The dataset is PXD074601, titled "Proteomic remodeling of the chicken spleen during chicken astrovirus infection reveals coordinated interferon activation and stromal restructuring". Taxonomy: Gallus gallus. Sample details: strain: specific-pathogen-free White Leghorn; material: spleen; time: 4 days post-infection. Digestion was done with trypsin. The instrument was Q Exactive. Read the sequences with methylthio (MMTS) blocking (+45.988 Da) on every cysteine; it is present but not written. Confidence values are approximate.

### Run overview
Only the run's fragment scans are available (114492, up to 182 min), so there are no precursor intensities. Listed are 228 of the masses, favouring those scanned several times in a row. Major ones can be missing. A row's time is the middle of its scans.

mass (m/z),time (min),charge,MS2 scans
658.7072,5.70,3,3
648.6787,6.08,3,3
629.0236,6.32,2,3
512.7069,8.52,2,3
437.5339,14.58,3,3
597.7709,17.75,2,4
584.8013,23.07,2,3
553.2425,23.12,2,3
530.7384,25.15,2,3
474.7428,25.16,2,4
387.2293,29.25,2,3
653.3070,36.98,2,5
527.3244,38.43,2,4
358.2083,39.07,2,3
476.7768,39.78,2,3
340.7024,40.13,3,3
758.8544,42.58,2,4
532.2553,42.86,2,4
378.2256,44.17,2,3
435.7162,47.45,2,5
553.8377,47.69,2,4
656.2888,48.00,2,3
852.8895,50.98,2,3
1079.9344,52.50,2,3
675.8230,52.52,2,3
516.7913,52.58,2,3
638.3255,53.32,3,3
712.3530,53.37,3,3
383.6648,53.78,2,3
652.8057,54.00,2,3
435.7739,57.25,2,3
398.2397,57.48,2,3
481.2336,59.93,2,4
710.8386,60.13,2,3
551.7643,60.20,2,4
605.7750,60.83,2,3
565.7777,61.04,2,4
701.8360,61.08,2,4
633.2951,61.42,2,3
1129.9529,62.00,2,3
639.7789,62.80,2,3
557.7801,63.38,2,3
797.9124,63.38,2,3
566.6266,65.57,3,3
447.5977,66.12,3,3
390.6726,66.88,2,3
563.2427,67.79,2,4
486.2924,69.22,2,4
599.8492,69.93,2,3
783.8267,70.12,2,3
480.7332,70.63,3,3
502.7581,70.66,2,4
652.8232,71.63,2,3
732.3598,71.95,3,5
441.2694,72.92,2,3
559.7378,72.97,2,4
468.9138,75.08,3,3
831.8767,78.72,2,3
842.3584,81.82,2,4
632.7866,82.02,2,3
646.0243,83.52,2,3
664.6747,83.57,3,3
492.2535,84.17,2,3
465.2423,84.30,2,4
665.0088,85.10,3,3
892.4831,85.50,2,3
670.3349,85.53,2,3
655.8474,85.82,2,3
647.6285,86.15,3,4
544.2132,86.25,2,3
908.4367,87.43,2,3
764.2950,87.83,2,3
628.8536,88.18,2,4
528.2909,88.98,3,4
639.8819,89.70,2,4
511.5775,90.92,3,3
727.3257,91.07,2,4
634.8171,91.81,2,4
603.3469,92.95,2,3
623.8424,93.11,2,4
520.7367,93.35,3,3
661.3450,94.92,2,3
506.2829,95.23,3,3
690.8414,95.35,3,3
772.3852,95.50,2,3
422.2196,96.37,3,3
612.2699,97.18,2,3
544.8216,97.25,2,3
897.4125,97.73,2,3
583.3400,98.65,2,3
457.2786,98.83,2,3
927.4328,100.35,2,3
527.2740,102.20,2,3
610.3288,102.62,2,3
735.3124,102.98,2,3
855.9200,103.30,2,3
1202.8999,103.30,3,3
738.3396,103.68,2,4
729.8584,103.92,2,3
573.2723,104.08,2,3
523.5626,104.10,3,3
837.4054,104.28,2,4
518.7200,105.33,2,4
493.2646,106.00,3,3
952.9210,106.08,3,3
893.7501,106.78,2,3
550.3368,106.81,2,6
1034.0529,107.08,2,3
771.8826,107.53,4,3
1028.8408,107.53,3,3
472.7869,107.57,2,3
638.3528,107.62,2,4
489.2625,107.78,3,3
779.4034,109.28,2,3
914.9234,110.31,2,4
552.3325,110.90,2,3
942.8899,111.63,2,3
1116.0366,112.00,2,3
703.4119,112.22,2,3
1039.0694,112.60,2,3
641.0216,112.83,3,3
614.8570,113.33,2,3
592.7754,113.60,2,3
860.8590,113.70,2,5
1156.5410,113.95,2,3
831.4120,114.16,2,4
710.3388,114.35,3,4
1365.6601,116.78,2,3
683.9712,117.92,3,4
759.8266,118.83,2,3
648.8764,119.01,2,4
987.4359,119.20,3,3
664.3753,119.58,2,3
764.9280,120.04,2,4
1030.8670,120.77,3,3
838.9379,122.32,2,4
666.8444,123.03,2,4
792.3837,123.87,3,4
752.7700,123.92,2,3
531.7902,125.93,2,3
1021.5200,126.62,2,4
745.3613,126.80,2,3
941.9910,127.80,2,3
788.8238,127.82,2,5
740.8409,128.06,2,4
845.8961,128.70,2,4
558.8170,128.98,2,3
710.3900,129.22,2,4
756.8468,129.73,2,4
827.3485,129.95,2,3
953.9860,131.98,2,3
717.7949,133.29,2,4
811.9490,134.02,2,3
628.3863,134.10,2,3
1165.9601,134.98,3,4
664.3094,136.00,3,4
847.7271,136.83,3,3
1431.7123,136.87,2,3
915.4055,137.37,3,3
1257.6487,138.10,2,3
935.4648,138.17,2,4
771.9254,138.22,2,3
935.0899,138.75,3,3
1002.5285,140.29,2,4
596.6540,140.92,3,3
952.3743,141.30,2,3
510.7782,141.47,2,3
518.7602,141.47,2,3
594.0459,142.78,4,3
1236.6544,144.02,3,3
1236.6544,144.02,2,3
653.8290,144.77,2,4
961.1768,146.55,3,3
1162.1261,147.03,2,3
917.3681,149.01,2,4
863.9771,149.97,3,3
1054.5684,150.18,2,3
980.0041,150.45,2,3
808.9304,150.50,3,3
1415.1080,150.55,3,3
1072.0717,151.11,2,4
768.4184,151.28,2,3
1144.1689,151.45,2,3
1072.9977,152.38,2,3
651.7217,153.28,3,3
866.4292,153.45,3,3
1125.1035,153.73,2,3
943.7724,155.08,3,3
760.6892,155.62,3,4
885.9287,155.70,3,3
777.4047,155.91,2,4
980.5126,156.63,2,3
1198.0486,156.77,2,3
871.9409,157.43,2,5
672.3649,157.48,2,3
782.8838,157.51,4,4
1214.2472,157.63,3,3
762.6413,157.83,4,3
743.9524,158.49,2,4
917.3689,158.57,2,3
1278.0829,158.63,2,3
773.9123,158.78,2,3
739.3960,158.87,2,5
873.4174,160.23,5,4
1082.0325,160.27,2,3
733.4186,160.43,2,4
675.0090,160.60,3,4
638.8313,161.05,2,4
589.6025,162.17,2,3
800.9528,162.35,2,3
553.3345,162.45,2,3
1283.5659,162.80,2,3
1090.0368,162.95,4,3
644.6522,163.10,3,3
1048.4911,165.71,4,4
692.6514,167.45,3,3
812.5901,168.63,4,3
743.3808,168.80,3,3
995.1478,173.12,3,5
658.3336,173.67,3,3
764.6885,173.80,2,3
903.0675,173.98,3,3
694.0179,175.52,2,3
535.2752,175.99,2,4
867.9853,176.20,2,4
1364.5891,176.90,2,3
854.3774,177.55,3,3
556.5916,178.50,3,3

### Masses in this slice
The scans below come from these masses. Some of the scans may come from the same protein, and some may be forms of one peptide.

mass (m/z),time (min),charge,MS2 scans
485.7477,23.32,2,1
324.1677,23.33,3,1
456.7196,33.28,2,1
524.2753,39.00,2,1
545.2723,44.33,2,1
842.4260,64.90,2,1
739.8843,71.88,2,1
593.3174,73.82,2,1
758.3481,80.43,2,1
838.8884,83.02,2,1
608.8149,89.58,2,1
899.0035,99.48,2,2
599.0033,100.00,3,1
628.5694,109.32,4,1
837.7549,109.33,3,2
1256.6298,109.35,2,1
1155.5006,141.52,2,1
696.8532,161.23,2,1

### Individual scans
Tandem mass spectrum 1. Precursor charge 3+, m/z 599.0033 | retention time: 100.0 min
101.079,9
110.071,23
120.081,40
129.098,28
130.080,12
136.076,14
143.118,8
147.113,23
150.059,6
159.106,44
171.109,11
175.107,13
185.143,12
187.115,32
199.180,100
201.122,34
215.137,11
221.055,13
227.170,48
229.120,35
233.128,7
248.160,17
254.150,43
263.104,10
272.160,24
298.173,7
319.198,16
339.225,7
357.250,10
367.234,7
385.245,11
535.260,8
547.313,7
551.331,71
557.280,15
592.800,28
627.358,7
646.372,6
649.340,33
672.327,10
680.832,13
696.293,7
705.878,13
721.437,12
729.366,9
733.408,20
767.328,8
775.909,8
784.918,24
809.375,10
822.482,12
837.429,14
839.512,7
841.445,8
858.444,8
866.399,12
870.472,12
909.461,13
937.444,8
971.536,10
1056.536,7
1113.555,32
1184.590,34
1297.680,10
Fragment matches:
mz,ion
110.071,imm. H
147.113,y1
199.180,a2
201.122,y4-NH3^2
229.120,internal-VE
248.160,y2
254.150,internal-LGT-H2O
272.160,internal-LGT
319.198,y3
357.250,a4
367.234,b4-H2O
385.245,b4
547.313,y5
557.280,y11^2
592.800,y12^2
646.372,y6
649.340,y13^2
705.878,y14^2
733.408,y7
775.909,y16-H2O^2
784.918,y16^2
870.472,y8
1056.536,y10
1113.555,y11
1184.590,y12
1297.680,y13
Call: ILGTLLAGGEHSVEVATK
Reliability: 0.99
Could also be: nothing close
Source protein: Aldo-keto reductase family 7 member A2 (AKR7A2, A0A8V0ZF25)

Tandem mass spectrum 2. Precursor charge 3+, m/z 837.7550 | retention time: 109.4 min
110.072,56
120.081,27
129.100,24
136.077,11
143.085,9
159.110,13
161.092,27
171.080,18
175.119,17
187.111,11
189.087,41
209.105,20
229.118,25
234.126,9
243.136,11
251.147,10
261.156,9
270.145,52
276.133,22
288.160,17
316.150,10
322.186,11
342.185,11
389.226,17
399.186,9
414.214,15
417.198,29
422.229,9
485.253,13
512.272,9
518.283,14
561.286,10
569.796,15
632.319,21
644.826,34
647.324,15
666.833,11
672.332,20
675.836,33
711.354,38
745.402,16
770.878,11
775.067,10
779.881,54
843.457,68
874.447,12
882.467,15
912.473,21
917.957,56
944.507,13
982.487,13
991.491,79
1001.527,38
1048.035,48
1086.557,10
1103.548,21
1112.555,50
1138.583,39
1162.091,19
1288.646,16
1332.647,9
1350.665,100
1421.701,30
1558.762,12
Fragment matches:
mz,ion
110.072,imm. H
120.081,imm. F
136.077,imm. Y
161.092,a2
175.119,y1
189.087,b2
209.105,internal-HA
229.118,internal-VE
243.136,internal-EL
270.145,b3-H2O
316.150,internal-SVE
322.186,internal-LHA
399.186,b4-H2O
414.214,internal-YLH
417.198,b4
422.229,y7^2
485.253,internal-YLHA
512.272,b5-H2O
561.286,y10-NH3^2
569.796,y10^2
666.833,y12-H2O^2
675.836,y12^2
711.354,y13^2
770.878,y14-H2O^2
775.067,y20^3
779.881,y14^2
843.457,y7
917.957,y16^2
944.507,y8
982.487,y17-H2O^2
991.491,y17^2
1001.527,y9
1048.035,y18^2
1112.555,y19^2
1138.583,y10
1162.091,y20^2
1332.647,y12-H2O
1350.665,y12
1421.701,y13
1558.762,y14
Call: TSVELFYLHAPDHGTPVEETLR
Reliability: 0.99
Could also be: nothing close
Source protein: Aldo-keto reductase family 7 member A2 (AKR7A2, A0A8V0ZF25)

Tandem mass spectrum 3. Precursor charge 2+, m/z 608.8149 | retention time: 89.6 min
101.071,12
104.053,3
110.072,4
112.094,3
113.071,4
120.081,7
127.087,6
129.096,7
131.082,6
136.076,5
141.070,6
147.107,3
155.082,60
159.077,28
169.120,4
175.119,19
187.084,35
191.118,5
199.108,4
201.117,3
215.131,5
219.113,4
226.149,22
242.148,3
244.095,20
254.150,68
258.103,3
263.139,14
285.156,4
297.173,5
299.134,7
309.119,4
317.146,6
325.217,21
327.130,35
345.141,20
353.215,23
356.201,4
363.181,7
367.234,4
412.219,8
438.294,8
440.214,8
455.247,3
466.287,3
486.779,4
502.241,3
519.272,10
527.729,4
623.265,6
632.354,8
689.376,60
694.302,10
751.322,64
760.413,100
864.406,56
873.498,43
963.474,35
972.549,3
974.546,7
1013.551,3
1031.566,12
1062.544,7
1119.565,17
Fragment matches:
mz,ion
104.053,imm. M
127.087,a2
155.082,b2
175.119,y1
242.148,internal-LGA
254.150,b3
353.215,b4
363.181,y3
623.265,y5
694.302,y6
751.322,y7
864.406,y8
963.474,y9
1062.544,y10
1119.565,y11
Call: PGVVLGAMEMGR
Reliability: 0.99
Could also be: nothing close
Source protein: Aldo-keto reductase family 7 member A2 (AKR7A2, A0A8V0ZF25)

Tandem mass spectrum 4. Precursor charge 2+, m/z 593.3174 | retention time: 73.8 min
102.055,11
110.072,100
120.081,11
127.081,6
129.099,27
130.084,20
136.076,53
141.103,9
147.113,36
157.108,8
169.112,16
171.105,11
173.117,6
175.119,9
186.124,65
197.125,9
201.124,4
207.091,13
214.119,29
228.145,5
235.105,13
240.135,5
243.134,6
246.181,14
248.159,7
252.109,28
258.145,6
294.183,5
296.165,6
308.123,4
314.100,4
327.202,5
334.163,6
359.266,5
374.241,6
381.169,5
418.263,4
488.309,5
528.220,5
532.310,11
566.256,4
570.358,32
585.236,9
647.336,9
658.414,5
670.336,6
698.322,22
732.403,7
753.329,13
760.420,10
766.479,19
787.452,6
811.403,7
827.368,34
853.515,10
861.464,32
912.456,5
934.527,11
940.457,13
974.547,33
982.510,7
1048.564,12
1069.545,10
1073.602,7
Fragment matches:
mz,ion
102.055,imm. E
110.072,imm. H
120.081,imm. F
147.113,y1
246.181,y2
252.109,b2
359.266,y3
381.169,b3-H2O
488.309,y4
528.220,b4
585.236,b5
658.414,y6
670.336,a6
698.322,b6
787.452,y7
827.368,b7
912.456,a8
934.527,y8
940.457,b8
1048.564,y9
Call: HNFEGIELVK
Reliability: 0.99
Could also be: nothing close
Source protein: Aldo-keto reductase family 7 member A2 (AKR7A2, A0A8V0ZF25)

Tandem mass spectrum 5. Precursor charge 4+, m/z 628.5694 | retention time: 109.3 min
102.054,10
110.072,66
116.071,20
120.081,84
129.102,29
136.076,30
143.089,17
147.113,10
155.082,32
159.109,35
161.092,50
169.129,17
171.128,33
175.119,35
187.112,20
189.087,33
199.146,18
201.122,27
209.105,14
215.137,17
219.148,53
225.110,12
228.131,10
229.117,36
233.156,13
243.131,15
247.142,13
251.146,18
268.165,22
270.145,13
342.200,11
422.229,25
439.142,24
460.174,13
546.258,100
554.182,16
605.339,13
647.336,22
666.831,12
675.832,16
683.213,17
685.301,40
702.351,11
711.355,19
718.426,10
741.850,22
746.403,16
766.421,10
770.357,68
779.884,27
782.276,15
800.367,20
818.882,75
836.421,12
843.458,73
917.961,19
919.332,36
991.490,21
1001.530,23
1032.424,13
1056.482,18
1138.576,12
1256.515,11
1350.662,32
Same neutral mass as scan 2, in a different charge state and at about the same time. Recurring here: scan 2's y9, y10, y12, y12^2, y13^2, y14^2, y16^2 and y17^2.
Fragment matches:
mz,ion
102.054,imm. E
110.072,imm. H
120.081,imm. F
136.076,imm. Y
161.092,a2
175.119,y1
189.087,b2
270.145,b3-H2O
342.200,internal-VEL
422.229,y7^2
647.336,y5
666.831,y12-H2O^2
675.832,y12^2
702.351,y13-H2O^2
711.355,y13^2
746.403,y6
779.884,y14^2
836.421,y15^2
843.458,y7
917.961,y16^2
991.490,y17^2
1001.530,y9
1138.576,y10
1350.662,y12
Call: TSVELFYLHAPDHGTPVEETLR
Reliability: 0.99
Could also be: nothing close
Source protein: Aldo-keto reductase family 7 member A2 (AKR7A2, A0A8V0ZF25)

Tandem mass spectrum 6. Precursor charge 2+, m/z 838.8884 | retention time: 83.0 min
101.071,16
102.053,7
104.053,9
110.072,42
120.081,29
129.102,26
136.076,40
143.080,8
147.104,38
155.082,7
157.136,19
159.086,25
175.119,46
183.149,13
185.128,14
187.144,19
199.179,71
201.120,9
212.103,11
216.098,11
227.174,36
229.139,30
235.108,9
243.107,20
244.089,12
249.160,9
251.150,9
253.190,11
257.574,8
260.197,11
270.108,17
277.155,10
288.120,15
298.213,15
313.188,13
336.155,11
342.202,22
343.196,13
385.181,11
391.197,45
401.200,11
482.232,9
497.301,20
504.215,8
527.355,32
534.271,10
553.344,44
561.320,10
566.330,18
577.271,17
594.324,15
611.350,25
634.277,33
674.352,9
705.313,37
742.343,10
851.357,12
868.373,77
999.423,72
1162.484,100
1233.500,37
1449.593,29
Fragment matches:
mz,ion
104.053,imm. M
136.076,imm. Y
175.119,y1
199.179,a2
227.174,b2
235.108,internal-AY
270.108,internal-DTA-H2O
288.120,internal-DTA
336.155,internal-TAY
342.202,b3
391.197,y3
401.200,internal-LDTA
634.277,y6
705.313,y7
851.357,y8-NH3
868.373,y8
999.423,y9
1162.484,y10
1233.500,y11
1449.593,y13
Call: LLDTAYMYAGGESER with an M+1 precursor
Reliability: 0.99
Could also be: nothing close
Source protein: Aldo-keto reductase family 7 member A2 (AKR7A2, A0A8V0ZF25)

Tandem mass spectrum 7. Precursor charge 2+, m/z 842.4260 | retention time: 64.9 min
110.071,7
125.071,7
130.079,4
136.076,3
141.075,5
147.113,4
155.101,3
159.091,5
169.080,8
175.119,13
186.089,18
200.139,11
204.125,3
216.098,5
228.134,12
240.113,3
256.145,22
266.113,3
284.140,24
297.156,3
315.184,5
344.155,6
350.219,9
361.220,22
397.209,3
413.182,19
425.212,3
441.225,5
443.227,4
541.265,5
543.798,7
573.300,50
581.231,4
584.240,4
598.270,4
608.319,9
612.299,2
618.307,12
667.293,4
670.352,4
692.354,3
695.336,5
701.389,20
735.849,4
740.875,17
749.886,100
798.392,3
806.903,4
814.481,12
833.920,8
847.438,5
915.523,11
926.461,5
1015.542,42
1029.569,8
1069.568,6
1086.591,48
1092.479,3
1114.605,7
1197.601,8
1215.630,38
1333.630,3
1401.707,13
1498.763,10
Fragment matches:
mz,ion
159.091,imm. W
175.119,y1
186.089,b2
216.098,internal-NT
256.145,internal-PW-CO
266.113,b3-NH3
284.140,internal-PW
361.220,y3
413.182,internal-PWE
543.798,y10^2
573.300,y5
581.231,b5-NH3
598.270,b5
608.319,y11^2
692.354,y12-H2O^2
701.389,y6
740.875,y13-H2O^2
749.886,y13^2
798.392,y14-NH3^2
806.903,y14^2
814.481,y7
833.920,precursor-NH3^2
915.523,y8
1029.569,y9
1069.568,y10-NH3
1086.591,y10
1215.630,y11
1401.707,y12
1498.763,y13
Call: ANPWEGNTLKPDSVR
Reliability: 0.99
Could also be: nothing close
Source protein: Aldo-keto reductase family 7 member A2 (AKR7A2, A0A8V0ZF25)
Likely also present: NLSQQVPAVESQTVGK/2 at m/z 842.95, with y1 147.113, b2 228.134, b4 443.227, b6 670.352, y10 1015.542, y11 1114.605

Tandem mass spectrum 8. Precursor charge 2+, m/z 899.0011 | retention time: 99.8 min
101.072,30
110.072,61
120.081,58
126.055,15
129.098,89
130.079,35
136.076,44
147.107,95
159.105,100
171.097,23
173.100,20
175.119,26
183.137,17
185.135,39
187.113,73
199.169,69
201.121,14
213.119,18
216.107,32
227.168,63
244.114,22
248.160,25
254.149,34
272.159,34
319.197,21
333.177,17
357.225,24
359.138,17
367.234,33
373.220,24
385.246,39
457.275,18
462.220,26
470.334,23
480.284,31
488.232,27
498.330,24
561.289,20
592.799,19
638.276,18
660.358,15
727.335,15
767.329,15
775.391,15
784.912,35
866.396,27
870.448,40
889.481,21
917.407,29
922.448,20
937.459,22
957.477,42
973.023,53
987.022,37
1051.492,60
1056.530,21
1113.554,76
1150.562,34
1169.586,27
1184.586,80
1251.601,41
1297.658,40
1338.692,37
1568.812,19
Fragment matches:
mz,ion
110.072,imm. H
248.160,y2
254.149,internal-LGT-H2O
272.159,internal-LGT
319.197,y3
367.234,b4-H2O
385.246,b4
470.334,a5
498.330,b5
592.799,y12^2
784.912,y16^2
889.481,precursor-NH3^2
1056.530,y10
1113.554,y11
1184.586,y12
1297.658,y13
1568.812,y16
Call: ILGTLLAGGEHSVEVATK with an M+2 precursor
Reliability: 0.90
Could also be: nothing close
Source protein: Aldo-keto reductase family 7 member A2 (AKR7A2, A0A8V0ZF25)

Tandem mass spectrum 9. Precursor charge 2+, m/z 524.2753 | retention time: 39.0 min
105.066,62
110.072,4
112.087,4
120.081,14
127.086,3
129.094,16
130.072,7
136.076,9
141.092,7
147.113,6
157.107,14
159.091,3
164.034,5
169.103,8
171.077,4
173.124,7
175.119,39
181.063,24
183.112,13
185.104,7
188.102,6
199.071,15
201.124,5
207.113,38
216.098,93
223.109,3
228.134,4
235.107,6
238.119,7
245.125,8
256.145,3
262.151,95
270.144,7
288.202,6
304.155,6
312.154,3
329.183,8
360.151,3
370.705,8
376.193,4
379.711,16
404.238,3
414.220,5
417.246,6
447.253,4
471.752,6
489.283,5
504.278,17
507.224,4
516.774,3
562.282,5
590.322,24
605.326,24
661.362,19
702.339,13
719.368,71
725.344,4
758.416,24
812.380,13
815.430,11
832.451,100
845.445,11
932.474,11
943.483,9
Fragment matches:
mz,ion
112.087,imm. R-NH3
157.107,y1-H2O
175.119,y1
188.102,a2
199.071,b2-NH3
216.098,b2
228.134,internal-LN
312.154,b3-NH3
329.183,b3
417.246,y3
471.752,y8-H2O^2
504.278,y4
605.326,y5
702.339,y6-NH3
719.368,y6
815.430,y7-NH3
832.451,y7
943.483,y8-NH3
Call: SQLNTSLER
Reliability: 0.99
Could also be: nothing close
Source protein: Aldo-keto reductase family 7 member A2 (AKR7A2, A0A8V0ZF25)
Likely also present: LSSPATLNSR/2 at m/z 523.29, with b2 201.124, y2 262.151, y3 376.193, y5 590.322, y6 661.362, y7 758.416, y8 845.445

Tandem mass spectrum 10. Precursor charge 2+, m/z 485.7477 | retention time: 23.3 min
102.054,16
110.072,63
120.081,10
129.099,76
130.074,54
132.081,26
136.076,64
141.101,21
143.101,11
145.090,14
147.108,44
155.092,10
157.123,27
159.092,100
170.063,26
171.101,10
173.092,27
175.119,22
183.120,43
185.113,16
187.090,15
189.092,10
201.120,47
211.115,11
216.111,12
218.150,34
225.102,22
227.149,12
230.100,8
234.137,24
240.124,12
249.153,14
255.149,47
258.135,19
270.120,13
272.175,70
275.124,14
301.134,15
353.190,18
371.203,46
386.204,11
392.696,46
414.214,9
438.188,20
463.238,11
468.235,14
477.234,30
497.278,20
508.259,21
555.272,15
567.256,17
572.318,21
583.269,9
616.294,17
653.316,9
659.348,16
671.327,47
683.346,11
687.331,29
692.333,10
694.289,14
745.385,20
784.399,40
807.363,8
Fragment matches:
mz,ion
110.072,imm. H
136.076,imm. Y
159.092,imm. W
272.175,a2
353.190,y3-H2O
371.203,y3
414.214,internal-LYH
438.188,internal-YHH
463.238,b3
477.234,precursor-NH3^2
508.259,y4
653.316,y5-H2O
671.327,y5
784.399,y6
Call: WLYHHSK
Reliability: 0.95
Could also be: nothing close
Source protein: Aldo-keto reductase family 7 member A2 (AKR7A2, A0A8V0ZF25)

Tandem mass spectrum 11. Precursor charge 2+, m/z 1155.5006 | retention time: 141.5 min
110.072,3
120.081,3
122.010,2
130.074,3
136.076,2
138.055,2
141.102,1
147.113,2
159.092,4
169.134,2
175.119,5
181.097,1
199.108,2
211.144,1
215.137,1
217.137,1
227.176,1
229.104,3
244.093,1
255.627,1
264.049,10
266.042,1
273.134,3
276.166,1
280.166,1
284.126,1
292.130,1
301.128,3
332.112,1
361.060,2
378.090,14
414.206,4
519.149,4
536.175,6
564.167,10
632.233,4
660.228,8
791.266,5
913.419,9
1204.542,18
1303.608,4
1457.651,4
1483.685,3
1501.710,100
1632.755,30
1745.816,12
Fragment matches:
mz,ion
122.010,a1
136.076,imm. Y
159.092,imm. W
175.119,y1
181.097,internal-PT-H2O
199.108,internal-PT
264.049,b2
273.134,internal-NW-CO
276.166,y2
292.130,internal-YQ
301.128,internal-NW
361.060,b3-NH3
378.090,b3
536.175,a4
564.167,b4
660.228,b5-NH3
791.266,b6-NH3
913.419,y8
1204.542,y10
1303.608,y11
1501.710,y13
1632.755,y14
Call: CNNWLMPTVYQGMYNATTR with an M+1 precursor
Reliability: 0.99
Could also be: nothing close
Source protein: Aldo-keto reductase family 7 member A2 (AKR7A2, A0A8V0ZF25)

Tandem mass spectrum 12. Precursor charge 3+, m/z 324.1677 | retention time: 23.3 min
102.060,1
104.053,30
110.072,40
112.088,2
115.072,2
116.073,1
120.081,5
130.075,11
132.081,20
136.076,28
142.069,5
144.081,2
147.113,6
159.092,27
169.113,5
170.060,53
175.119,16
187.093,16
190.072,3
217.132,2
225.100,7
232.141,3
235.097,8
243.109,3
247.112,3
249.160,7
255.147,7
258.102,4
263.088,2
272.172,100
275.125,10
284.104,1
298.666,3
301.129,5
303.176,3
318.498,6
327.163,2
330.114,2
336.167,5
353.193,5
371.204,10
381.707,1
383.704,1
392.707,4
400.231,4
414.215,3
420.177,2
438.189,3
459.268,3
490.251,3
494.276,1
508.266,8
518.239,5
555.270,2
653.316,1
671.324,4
Same neutral mass as scan 10, in a different charge state and at about the same time. The peaks in common include that scan's y3, y4 and y5.
Fragment matches:
mz,ion
110.072,imm. H
136.076,imm. Y
147.113,y1
159.092,imm. W
225.100,internal-HS
272.172,a2
275.125,internal-HH
301.129,internal-YH
327.163,y5-H2O^2
336.167,y5^2
353.193,y3-H2O
371.204,y3
383.704,y6-H2O^2
392.707,y6^2
414.215,internal-LYH
438.189,internal-YHH
490.251,y4-H2O
508.266,y4
653.316,y5-H2O
671.324,y5
Call: WLYHHSK
Reliability: 0.99
Could also be: nothing close
Source protein: Aldo-keto reductase family 7 member A2 (AKR7A2, A0A8V0ZF25)

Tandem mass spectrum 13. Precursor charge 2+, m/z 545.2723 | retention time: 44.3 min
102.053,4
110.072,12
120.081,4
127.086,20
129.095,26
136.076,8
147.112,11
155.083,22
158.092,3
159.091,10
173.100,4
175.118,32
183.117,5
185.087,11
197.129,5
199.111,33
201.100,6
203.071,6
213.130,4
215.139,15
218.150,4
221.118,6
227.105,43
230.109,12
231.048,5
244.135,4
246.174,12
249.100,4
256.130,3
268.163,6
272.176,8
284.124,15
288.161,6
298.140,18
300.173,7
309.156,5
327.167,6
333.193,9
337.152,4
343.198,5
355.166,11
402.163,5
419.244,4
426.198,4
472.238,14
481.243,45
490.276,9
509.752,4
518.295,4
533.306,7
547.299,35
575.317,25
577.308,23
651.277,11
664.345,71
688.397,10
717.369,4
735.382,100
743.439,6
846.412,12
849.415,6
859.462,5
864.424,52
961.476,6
Fragment matches:
mz,ion
127.086,internal-GP-CO
155.083,internal-GP
158.092,y1-NH3
175.118,y1
284.124,internal-GPE
298.140,internal-PEA
327.167,a4
337.152,b4-H2O
355.166,b4
419.244,y3
426.198,b5
472.238,y9-H2O^2
481.243,y9^2
490.276,y4
509.752,y10^2
577.308,y5
664.345,y6
717.369,y7-H2O
735.382,y7
846.412,y8-H2O
864.424,y8
961.476,y9
Call: AGPEASSAMLR
Reliability: 0.99
Could also be: nothing close
Source protein: Aldo-keto reductase family 7 member A2 (AKR7A2, A0A8V0ZF25)

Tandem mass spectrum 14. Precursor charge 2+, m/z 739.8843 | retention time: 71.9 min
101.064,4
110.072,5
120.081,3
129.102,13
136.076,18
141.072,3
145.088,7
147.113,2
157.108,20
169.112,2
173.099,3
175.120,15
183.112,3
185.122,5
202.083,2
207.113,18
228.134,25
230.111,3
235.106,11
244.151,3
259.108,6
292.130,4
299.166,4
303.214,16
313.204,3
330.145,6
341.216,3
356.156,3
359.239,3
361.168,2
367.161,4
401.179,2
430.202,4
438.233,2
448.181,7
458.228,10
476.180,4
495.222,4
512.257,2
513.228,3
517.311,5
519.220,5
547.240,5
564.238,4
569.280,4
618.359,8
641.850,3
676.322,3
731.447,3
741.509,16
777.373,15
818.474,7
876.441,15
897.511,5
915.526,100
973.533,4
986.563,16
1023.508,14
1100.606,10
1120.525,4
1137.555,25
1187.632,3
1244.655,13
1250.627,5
Fragment matches:
mz,ion
136.076,imm. Y
157.108,y1-H2O
175.120,y1
202.083,internal-SN
207.113,a2
235.106,b2
292.130,b3
359.239,y3
476.180,b5-NH3
517.311,y5
564.238,b6
618.359,y6
731.447,y7
818.474,y8
897.511,y9-H2O
915.526,y9
986.563,y10
1100.606,y11
1120.525,b12
1187.632,y12
1244.655,y13
Call: AYGSNAPSLTSAALR
Reliability: 0.99
Could also be: nothing close
Source protein: Aldo-keto reductase family 7 member A2 (AKR7A2, A0A8V0ZF25)

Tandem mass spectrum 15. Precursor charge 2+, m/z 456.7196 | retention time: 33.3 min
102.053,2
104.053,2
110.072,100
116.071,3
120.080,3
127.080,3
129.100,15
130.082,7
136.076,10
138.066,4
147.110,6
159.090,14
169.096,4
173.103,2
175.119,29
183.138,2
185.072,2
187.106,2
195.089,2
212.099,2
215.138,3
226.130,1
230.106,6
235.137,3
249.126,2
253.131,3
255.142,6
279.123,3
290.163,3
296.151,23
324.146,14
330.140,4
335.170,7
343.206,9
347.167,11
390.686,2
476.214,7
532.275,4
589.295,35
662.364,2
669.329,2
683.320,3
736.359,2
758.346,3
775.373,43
Fragment matches:
mz,ion
110.072,imm. H
159.090,imm. W
175.119,y1
296.151,a2
324.146,b2
330.140,y3-NH3
347.167,y3
476.214,y4
589.295,y5
758.346,y6-NH3
775.373,y6
Call: HWLEGDR
Reliability: 0.99
Could also be: nothing close
Source protein: complement subcomponent C1r (C1R, A0A8V0ZNL2)

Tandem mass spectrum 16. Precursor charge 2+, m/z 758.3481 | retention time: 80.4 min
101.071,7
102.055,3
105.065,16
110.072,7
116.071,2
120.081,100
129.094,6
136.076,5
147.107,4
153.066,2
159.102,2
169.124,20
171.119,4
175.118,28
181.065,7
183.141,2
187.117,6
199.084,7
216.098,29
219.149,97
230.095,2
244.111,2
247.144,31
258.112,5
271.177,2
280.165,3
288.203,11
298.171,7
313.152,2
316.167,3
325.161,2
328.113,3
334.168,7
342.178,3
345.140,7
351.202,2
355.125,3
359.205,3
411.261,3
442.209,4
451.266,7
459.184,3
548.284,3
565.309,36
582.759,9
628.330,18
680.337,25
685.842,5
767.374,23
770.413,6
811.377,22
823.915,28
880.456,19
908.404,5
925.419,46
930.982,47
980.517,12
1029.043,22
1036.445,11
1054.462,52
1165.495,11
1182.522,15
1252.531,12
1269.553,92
Fragment matches:
mz,ion
101.071,imm. Q
102.055,imm. E
120.081,imm. F
136.076,imm. Y
175.118,y1
216.098,internal-SQ
219.149,a2
247.144,b2
271.177,y2-NH3
288.203,y2
316.167,b3-H2O
345.140,internal-SQE
451.266,y3
459.184,internal-SQEN
548.284,y4-NH3
565.309,y4
582.759,y9-H2O^2
680.337,y5
811.377,y6
925.419,y7
1036.445,y8-H2O
1054.462,y8
1165.495,y9-NH3
1182.522,y9
1252.531,y10-NH3
1269.553,y10
Call: FVSQENMDNYLR
Reliability: 0.99
Could also be: nothing close
Source protein: complement subcomponent C1r (C1R, A0A8V0ZNL2)

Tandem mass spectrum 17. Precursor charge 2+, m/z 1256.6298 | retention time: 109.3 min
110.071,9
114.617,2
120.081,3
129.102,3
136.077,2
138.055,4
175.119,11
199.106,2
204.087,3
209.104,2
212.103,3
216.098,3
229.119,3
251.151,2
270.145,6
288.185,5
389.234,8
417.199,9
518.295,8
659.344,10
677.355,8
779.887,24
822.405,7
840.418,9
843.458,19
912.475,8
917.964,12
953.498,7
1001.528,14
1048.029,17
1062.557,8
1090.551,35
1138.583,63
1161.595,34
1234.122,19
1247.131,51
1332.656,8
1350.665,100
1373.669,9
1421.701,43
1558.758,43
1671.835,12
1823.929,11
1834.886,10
Fragment matches:
mz,ion
110.071,imm. H
120.081,imm. F
136.077,imm. Y
175.119,y1
199.106,internal-TP
209.104,internal-HA
229.119,internal-VE
251.151,internal-LH
270.145,b3-H2O
417.199,b4
518.295,y4
659.344,b6-H2O
677.355,b6
779.887,y14^2
822.405,b7-H2O
840.418,b7
843.458,y7
917.964,y16^2
953.498,b8
1001.528,y9
1048.029,y18^2
1062.557,a9
1090.551,b9
1138.583,y10
1161.595,b10
1247.131,precursor-H2O^2
1332.656,y12-H2O
1350.665,y12
1373.669,b12
1421.701,y13
1558.758,y14
1671.835,y15
1834.886,y16
Call: TSVELFYLHAPDHGTPVEETLR with an M+1 precursor
Reliability: 0.99
Could also be: nothing close
Source protein: Aldo-keto reductase family 7 member A2 (AKR7A2, A0A8V0ZF25)

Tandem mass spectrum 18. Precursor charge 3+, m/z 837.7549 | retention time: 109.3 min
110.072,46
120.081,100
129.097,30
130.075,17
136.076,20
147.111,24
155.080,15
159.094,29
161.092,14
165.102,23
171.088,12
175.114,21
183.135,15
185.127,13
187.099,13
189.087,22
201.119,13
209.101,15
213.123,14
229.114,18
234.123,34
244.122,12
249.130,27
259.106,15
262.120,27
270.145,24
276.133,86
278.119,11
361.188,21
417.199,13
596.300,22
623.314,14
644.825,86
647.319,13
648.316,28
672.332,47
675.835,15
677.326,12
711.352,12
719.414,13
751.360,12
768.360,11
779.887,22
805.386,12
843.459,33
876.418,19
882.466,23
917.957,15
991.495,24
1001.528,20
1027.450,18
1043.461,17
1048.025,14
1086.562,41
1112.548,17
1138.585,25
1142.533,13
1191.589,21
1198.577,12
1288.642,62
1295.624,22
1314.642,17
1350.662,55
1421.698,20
Same precursor as scan 2 and at about the same time. The peaks in common include that scan's y12, y12^2, y13, y13^2, y14^2, y16^2, y17^2 and y18^2.
Fragment matches:
mz,ion
110.072,imm. H
120.081,imm. F
136.076,imm. Y
161.092,a2
189.087,b2
270.145,b3-H2O
417.199,b4
675.835,y12^2
711.352,y13^2
779.887,y14^2
843.459,y7
917.957,y16^2
991.495,y17^2
1001.528,y9
1048.025,y18^2
1112.548,b20^2
1138.585,y10
1350.662,y12
1421.698,y13
Call: TSVELFYLHAPDHGTPVEETLR
Reliability: 0.99
Could also be: nothing close
Source protein: Aldo-keto reductase family 7 member A2 (AKR7A2, A0A8V0ZF25)
Likely also present: NFVNNPLAQADWSAK/2 at m/z 837.91, with y1 147.111, b2 262.120, b3 361.188, y6 677.326, y7 805.386, y8 876.418, y10 1086.562, y12 1314.642

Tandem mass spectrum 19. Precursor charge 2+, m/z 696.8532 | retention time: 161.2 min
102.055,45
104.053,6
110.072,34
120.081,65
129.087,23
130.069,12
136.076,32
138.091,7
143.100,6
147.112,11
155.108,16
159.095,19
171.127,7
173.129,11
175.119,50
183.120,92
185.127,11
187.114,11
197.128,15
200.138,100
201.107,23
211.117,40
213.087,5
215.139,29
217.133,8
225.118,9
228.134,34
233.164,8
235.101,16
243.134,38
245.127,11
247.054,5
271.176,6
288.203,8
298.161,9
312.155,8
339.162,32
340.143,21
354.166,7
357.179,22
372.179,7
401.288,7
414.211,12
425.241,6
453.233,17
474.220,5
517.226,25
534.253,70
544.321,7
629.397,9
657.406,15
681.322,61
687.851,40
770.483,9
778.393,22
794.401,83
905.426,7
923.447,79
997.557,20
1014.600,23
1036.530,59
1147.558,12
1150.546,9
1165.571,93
Fragment matches:
mz,ion
102.055,imm. E
120.081,imm. F
175.119,y1
200.138,a2
215.139,internal-EL-CO
217.133,internal-FP-CO
228.134,b2
243.134,internal-EL
245.127,internal-FP
247.054,internal-PC
271.176,y2-NH3
288.203,y2
339.162,b3-H2O
354.166,internal-ELE-H2O
357.179,b3
372.179,internal-ELE
453.233,b4-NH3
517.226,y4-NH3
534.253,y4
681.322,y5
687.851,precursor-H2O^2
794.401,y6
923.447,y7
1036.530,y8
1147.558,y9-H2O
1165.571,y9
Call: QVELELFPCLR
Reliability: 0.99
Could also be: nothing close
Source protein: Aldo-keto reductase family 7 member A2 (AKR7A2, A0A8V0ZF25)

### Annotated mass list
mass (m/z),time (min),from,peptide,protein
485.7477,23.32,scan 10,WLYHHSK,AKR7A2
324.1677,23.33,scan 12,WLYHHSK,AKR7A2
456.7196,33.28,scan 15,HWLEGDR,C1R
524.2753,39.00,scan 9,SQLNTSLER,AKR7A2
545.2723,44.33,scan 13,AGPEASSAMLR,AKR7A2
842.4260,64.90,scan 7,ANPWEGNTLKPDSVR,AKR7A2
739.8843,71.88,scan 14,AYGSNAPSLTSAALR,AKR7A2
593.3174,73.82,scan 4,HNFEGIELVK,AKR7A2
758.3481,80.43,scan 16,FVSQENMDNYLR,C1R
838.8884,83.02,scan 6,LLDTAYMYAGGESER with an M+1 precursor,AKR7A2
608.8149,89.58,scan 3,PGVVLGAMEMGR,AKR7A2
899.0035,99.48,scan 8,ILGTLLAGGEHSVEVATK with an M+2 precursor,AKR7A2
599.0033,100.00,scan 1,ILGTLLAGGEHSVEVATK,AKR7A2
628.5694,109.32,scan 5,TSVELFYLHAPDHGTPVEETLR,AKR7A2
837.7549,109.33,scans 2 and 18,TSVELFYLHAPDHGTPVEETLR,AKR7A2
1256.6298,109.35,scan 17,TSVELFYLHAPDHGTPVEETLR with an M+1 precursor,AKR7A2
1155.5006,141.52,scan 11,CNNWLMPTVYQGMYNATTR with an M+1 precursor,AKR7A2
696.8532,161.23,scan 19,QVELELFPCLR,AKR7A2

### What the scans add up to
- Scans 1, 2, 3, 4, 5, 6, 7, 8, 9, 10, 11, 12, 13, 14, 17, 18 and 19: 12 peptides of Aldo-keto reductase family 7 member A2 (AKR7A2, A0A8V0ZF25). These scans cover residues 8-19, 21-31, 40-96, 100-121, 154-183, 235-244 and 250-271 of its 326 residues.
- Scans 15 and 16: 2 peptides of complement subcomponent C1r (C1R, A0A8V0ZNL2). These scans cover residues 11-22 and 109-115 of its 758 residues.